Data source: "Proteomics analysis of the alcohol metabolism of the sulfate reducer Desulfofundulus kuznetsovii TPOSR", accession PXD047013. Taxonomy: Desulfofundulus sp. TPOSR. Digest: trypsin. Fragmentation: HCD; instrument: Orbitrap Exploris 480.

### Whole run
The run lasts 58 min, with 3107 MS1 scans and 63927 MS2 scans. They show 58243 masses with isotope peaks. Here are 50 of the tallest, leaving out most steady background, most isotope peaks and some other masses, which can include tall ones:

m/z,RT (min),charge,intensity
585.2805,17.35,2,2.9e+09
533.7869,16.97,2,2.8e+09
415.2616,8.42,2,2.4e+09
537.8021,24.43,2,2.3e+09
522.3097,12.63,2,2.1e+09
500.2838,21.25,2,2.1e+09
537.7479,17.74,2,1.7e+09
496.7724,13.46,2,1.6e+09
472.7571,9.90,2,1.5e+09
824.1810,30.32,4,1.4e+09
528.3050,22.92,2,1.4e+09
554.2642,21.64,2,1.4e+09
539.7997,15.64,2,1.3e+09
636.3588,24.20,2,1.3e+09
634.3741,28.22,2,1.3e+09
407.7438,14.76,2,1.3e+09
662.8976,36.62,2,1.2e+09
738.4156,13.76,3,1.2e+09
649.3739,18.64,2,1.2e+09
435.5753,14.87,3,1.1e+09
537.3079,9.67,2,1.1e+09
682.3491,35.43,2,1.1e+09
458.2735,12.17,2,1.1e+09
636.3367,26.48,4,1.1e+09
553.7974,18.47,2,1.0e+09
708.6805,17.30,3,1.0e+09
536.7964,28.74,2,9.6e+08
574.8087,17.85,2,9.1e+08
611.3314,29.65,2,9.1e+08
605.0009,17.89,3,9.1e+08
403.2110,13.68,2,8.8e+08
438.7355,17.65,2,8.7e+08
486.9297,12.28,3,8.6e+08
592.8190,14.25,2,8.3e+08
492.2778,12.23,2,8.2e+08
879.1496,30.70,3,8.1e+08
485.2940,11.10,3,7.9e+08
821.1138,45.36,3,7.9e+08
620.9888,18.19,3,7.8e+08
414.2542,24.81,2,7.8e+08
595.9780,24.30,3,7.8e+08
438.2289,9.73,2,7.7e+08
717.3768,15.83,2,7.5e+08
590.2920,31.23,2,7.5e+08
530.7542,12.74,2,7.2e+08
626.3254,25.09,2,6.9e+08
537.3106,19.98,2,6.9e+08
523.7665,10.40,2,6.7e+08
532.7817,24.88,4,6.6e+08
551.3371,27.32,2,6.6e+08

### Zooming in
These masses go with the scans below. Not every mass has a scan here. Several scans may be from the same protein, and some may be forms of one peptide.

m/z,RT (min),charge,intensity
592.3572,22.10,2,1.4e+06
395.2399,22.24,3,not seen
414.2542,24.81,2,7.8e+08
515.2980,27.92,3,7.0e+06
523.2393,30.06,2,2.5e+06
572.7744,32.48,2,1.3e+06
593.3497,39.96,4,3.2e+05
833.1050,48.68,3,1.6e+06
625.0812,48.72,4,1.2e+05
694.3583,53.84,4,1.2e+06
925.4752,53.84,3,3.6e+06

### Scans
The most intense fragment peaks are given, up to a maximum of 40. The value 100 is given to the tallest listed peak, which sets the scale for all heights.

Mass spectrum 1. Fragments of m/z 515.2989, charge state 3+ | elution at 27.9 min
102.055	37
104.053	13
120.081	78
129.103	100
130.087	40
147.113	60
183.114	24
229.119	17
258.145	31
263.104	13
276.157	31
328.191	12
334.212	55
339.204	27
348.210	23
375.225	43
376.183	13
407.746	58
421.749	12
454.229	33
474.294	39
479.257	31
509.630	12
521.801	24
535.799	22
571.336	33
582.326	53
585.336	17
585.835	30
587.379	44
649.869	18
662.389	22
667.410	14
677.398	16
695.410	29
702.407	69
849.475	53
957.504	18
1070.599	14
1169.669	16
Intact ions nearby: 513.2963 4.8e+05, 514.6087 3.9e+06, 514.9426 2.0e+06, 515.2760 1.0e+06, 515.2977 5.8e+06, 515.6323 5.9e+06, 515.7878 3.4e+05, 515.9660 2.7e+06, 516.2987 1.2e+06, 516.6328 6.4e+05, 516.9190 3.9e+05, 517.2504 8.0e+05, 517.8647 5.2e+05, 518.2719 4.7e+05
Fragment assignments:
102.06  a1
120.08  immonium F
129.10  y1-H2O
130.09  y1-NH3
147.11  y1
229.12  b2
258.15  y2-H2O
263.10  int(FD)
276.16  y2
328.19  int(DLV)
339.20  b3-H2O
348.21  b6++
375.23  y3
454.23  b4
474.29  y4
479.26  b8++
535.80  b9++
582.33  b5
585.34  b10++
587.38  y5
649.87  y11-NH3++
677.40  b6-H2O
695.41  b6
702.41  y6
849.48  y7
957.50  b8
1070.60  b9
1169.67  b10
First choice: EVKD[-18.0106]KIFDLVVEK, favoured

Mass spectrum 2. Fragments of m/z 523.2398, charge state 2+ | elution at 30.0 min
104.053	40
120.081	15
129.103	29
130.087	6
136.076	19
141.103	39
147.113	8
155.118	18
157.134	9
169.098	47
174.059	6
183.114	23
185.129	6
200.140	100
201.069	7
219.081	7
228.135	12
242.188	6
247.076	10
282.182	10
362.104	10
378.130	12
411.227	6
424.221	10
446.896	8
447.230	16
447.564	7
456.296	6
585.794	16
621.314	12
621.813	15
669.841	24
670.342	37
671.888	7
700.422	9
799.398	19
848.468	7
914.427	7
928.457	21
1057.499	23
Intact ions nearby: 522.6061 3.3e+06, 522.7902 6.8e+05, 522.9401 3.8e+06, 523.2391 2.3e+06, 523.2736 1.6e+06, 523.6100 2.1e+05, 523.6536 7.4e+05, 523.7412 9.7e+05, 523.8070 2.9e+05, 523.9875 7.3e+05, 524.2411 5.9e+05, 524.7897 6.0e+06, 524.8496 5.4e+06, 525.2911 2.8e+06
Fragment assignments:
104.05  immonium M
120.08  immonium F
136.08  immonium Y
219.08  a2
247.08  b2
362.10  b3
424.22  y3
799.40  y6
914.43  y7
First choice: MDDFLKNY, favoured

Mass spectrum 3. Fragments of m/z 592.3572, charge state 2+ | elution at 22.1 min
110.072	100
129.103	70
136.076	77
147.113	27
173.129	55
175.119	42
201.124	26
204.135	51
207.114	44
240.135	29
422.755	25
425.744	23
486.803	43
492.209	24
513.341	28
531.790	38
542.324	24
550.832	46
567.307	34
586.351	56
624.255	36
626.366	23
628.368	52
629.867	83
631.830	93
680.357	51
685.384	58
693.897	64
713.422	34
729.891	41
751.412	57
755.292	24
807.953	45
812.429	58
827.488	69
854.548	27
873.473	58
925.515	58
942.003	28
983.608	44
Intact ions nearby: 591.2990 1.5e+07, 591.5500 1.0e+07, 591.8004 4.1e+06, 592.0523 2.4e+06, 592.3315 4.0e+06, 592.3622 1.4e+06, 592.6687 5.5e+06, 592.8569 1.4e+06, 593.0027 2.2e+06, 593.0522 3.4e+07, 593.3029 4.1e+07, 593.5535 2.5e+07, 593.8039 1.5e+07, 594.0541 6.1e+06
Fragment assignments:
129.10  y1-H2O
147.11  y1
173.13  a2
201.12  b2
628.37  y5
854.55  y7
First choice: SIELLPREVK, probable
Probably mixed in: LRLQDGELHAEPVLGK, 3+, precursor 592.33. Ions: y2 204.14, y5 513.34, b5 626.37, y7 713.42, b7 812.43, b8 925.52

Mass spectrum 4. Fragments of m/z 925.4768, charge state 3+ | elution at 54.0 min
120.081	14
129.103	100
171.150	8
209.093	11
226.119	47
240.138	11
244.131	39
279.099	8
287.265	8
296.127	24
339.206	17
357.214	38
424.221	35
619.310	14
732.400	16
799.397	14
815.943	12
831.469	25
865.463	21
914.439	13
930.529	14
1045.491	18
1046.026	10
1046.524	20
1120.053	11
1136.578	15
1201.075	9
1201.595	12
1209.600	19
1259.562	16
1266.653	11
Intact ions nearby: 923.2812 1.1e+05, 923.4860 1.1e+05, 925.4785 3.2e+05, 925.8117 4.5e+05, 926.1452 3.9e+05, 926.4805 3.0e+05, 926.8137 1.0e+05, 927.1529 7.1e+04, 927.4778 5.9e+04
Fragment assignments:
120.08  immonium F
226.12  b2-H2O
244.13  b2
279.10  y2-NH3
296.13  y2
339.21  b3-H2O
357.21  b3
424.22  y3
619.31  b5
732.40  b6
799.40  y6
815.94  b14++
831.47  b7
865.46  b15++
914.44  y7
930.53  b8
1045.49  y8
1046.03  b18++
1046.52  b18++ isotope
1201.08  y20-NH3++
1209.60  y20++
1259.56  y10
First choice: DKIFDLVVEKQSIDVMDDFLKNY, secure

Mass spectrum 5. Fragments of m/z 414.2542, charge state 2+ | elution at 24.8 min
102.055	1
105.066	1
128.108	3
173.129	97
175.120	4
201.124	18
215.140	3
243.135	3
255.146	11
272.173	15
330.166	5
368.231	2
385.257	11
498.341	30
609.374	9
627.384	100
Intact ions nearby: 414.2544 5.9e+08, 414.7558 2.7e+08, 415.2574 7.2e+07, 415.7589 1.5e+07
Fragment assignments:
102.06  immonium E
173.13  a2
175.12  y1
201.12  b2
215.14  int(IE-CO)
243.14  int(IE)
255.15  y2-NH3
272.17  y2
330.17  b3
368.23  y3-NH3
385.26  y3
498.34  y4
609.37  y5-H2O
627.38  y5
First choice: SIELLPR, secure

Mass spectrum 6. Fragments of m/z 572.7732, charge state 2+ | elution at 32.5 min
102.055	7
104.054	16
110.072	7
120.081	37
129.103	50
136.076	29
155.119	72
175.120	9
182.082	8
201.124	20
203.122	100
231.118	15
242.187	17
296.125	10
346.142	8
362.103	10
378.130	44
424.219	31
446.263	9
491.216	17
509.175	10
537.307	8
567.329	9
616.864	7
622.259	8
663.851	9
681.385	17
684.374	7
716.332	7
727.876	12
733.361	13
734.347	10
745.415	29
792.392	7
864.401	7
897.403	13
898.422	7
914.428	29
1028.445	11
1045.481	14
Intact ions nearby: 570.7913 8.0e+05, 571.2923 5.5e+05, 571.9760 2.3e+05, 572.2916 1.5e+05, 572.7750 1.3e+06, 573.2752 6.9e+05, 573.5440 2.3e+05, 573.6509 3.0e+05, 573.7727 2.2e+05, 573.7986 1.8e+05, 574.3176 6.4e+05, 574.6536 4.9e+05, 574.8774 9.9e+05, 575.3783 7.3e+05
Relative to scan 4, this peptide measures about 1629.88 Da lighter. Recurring here: that scan's y2, y3, y7 and y8.
Fragment assignments:
104.05  immonium M
120.08  immonium F
136.08  immonium Y
182.08  y1
203.12  a2
231.12  b2
242.19  int(LK)
296.13  y2
346.14  b3
362.10  int(MDD)
378.13  int(DDF)
424.22  y3
491.22  int(DDFL)
509.18  int(MDDF)
537.31  y4
684.37  y5
897.40  y7-NH3
914.43  y7
1028.45  y8-NH3
1045.48  y8
First choice: VMDDFLKNY, secure

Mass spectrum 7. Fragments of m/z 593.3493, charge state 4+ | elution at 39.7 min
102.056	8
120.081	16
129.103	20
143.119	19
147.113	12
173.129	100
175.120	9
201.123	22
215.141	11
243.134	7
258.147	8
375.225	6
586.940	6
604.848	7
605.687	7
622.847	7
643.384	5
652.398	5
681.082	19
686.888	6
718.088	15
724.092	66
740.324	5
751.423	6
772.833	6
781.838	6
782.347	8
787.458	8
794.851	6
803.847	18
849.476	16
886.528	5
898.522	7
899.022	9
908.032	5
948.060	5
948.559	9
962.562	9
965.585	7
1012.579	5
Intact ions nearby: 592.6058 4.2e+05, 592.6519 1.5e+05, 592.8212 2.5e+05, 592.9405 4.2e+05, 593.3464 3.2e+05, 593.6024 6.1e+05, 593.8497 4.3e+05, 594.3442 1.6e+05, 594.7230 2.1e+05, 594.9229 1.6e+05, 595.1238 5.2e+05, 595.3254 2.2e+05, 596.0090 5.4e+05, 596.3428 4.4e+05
Fragment assignments:
102.06  immonium E
120.08  immonium F
129.10  y1-H2O
147.11  y1
173.13  a2
201.12  b2
215.14  int(IE-CO)
243.13  int(IE)
258.15  y2-H2O
375.23  y3
605.69  y15+++
643.38  y16+++
681.08  y17+++
724.09  y18+++
849.48  y7
899.02  y15-H2O++
908.03  y15++
962.56  y8
First choice: SIELLPREVKDKIFDLVVEK, probable

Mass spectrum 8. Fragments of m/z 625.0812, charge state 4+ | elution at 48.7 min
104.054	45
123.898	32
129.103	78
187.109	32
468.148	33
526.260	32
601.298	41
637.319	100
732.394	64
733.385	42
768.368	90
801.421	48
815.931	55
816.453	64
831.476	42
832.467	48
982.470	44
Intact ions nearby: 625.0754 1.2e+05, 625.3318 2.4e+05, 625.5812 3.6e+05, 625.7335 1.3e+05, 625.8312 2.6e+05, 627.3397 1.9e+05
Compared with scan 4, the neutral mass is about 277.11 Da lighter. The peaks in common include that scan's b6, b7 and b14++. Moved by the same mass: scan 4's y7 to 637.32 (y5 here), y8 to 768.37 (y6 here), y10 to 982.47 (y8 here).
Fragment assignments:
104.05  immonium M
129.10  y1-H2O
601.30  b5-H2O
637.32  y5
732.39  b6
768.37  y6
815.93  b14++
831.48  b7
982.47  y8
First choice: DKIFDLVVEKQSIDVMDDFLK, probable

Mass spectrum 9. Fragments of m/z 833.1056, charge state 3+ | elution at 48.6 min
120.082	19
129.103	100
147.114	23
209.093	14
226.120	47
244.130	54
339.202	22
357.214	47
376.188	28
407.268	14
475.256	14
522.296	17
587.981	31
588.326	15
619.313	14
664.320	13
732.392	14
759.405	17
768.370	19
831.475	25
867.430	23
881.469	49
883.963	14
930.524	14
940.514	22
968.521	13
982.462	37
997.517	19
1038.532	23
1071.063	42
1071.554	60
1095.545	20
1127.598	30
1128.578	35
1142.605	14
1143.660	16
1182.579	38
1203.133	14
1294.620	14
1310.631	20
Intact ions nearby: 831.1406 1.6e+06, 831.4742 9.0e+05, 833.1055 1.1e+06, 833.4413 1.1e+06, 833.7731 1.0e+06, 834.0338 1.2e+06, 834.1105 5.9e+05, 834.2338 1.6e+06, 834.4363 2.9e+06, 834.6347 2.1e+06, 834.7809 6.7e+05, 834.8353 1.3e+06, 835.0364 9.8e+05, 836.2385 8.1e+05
The same neutral mass as scan 8, in a different charge state and at about the same time. Shared peaks include scan 8's b6, b7, y6 and y8.
Fragment assignments:
120.08  immonium F
129.10  y1-H2O
147.11  y1
226.12  b2-H2O
244.13  b2
339.20  b3-H2O
357.21  b3
376.19  int(IFD)
407.27  y3
475.26  int(FDLV)
522.30  y4
619.31  b5
732.39  b6
768.37  y6
831.48  b7
867.43  y7
930.52  b8
982.46  y8
997.52  y17++
1071.06  y18++
1095.55  y9
1127.60  y19++
1182.58  y10
1310.63  y11
First choice: DKIFDLVVEKQSIDVMDDFLK, secure

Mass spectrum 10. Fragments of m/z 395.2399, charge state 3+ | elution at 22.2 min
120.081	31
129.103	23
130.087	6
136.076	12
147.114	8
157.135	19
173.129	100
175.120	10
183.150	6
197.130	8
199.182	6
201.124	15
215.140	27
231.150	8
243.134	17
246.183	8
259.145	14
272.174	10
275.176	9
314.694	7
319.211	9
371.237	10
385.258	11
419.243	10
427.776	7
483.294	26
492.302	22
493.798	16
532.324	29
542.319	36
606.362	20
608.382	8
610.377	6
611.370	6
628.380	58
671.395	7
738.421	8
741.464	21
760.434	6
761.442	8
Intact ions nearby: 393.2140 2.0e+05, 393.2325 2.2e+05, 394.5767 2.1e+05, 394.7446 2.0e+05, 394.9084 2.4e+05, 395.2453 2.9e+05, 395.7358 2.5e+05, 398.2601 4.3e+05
The same neutral mass as scan 3, at another charge and at about the same time. Recurring here: scan 3's b2, y1 and y5.
Fragment assignments:
129.10  y1-H2O
130.09  y1-NH3
147.11  y1
173.13  a2
201.12  b2
215.14  int(IE-CO)
243.13  int(IE)
246.18  y2
314.69  y5++
371.24  y6++
427.78  y7++
483.29  y8-H2O++
492.30  y8++
610.38  y5-H2O
628.38  y5
741.46  y6
First choice: SIELLPREVK, secure

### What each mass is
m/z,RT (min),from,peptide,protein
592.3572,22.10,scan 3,SIELLPREVK,Uncharacterized protein (A0A1M6L4V5)
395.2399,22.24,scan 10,SIELLPREVK,Uncharacterized protein (A0A1M6L4V5)
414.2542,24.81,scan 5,SIELLPR,Uncharacterized protein (A0A1M6L4V5)
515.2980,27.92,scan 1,EVKD[-18.0106]KIFDLVVEK (uncertain),"Uncharacterized protein (A0A1M6L4V5), if the peptide is right"
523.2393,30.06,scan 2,MDDFLKNY (uncertain),"Uncharacterized protein (A0A1M6L4V5), if the peptide is right"
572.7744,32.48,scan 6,VMDDFLKNY,Uncharacterized protein (A0A1M6L4V5)
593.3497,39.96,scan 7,SIELLPREVKDKIFDLVVEK,Uncharacterized protein (A0A1M6L4V5)
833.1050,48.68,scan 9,DKIFDLVVEKQSIDVMDDFLK,Uncharacterized protein (A0A1M6L4V5)
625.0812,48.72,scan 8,DKIFDLVVEKQSIDVMDDFLK,Uncharacterized protein (A0A1M6L4V5)
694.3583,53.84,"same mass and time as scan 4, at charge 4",DKIFDLVVEKQSIDVMDDFLKNY,Uncharacterized protein (A0A1M6L4V5)
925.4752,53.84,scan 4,DKIFDLVVEKQSIDVMDDFLKNY,Uncharacterized protein (A0A1M6L4V5)

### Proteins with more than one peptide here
- Scans 3, 4, 5, 6, 7, 8, 9 and 10: 6 peptides of Uncharacterized protein (SAMN02745219_03056, A0A1M6L4V5, Desulfofundulus thermosubterraneus). These scans cover residues 64-96 of its 96 residues. Scans 1 and 2 may belong here too.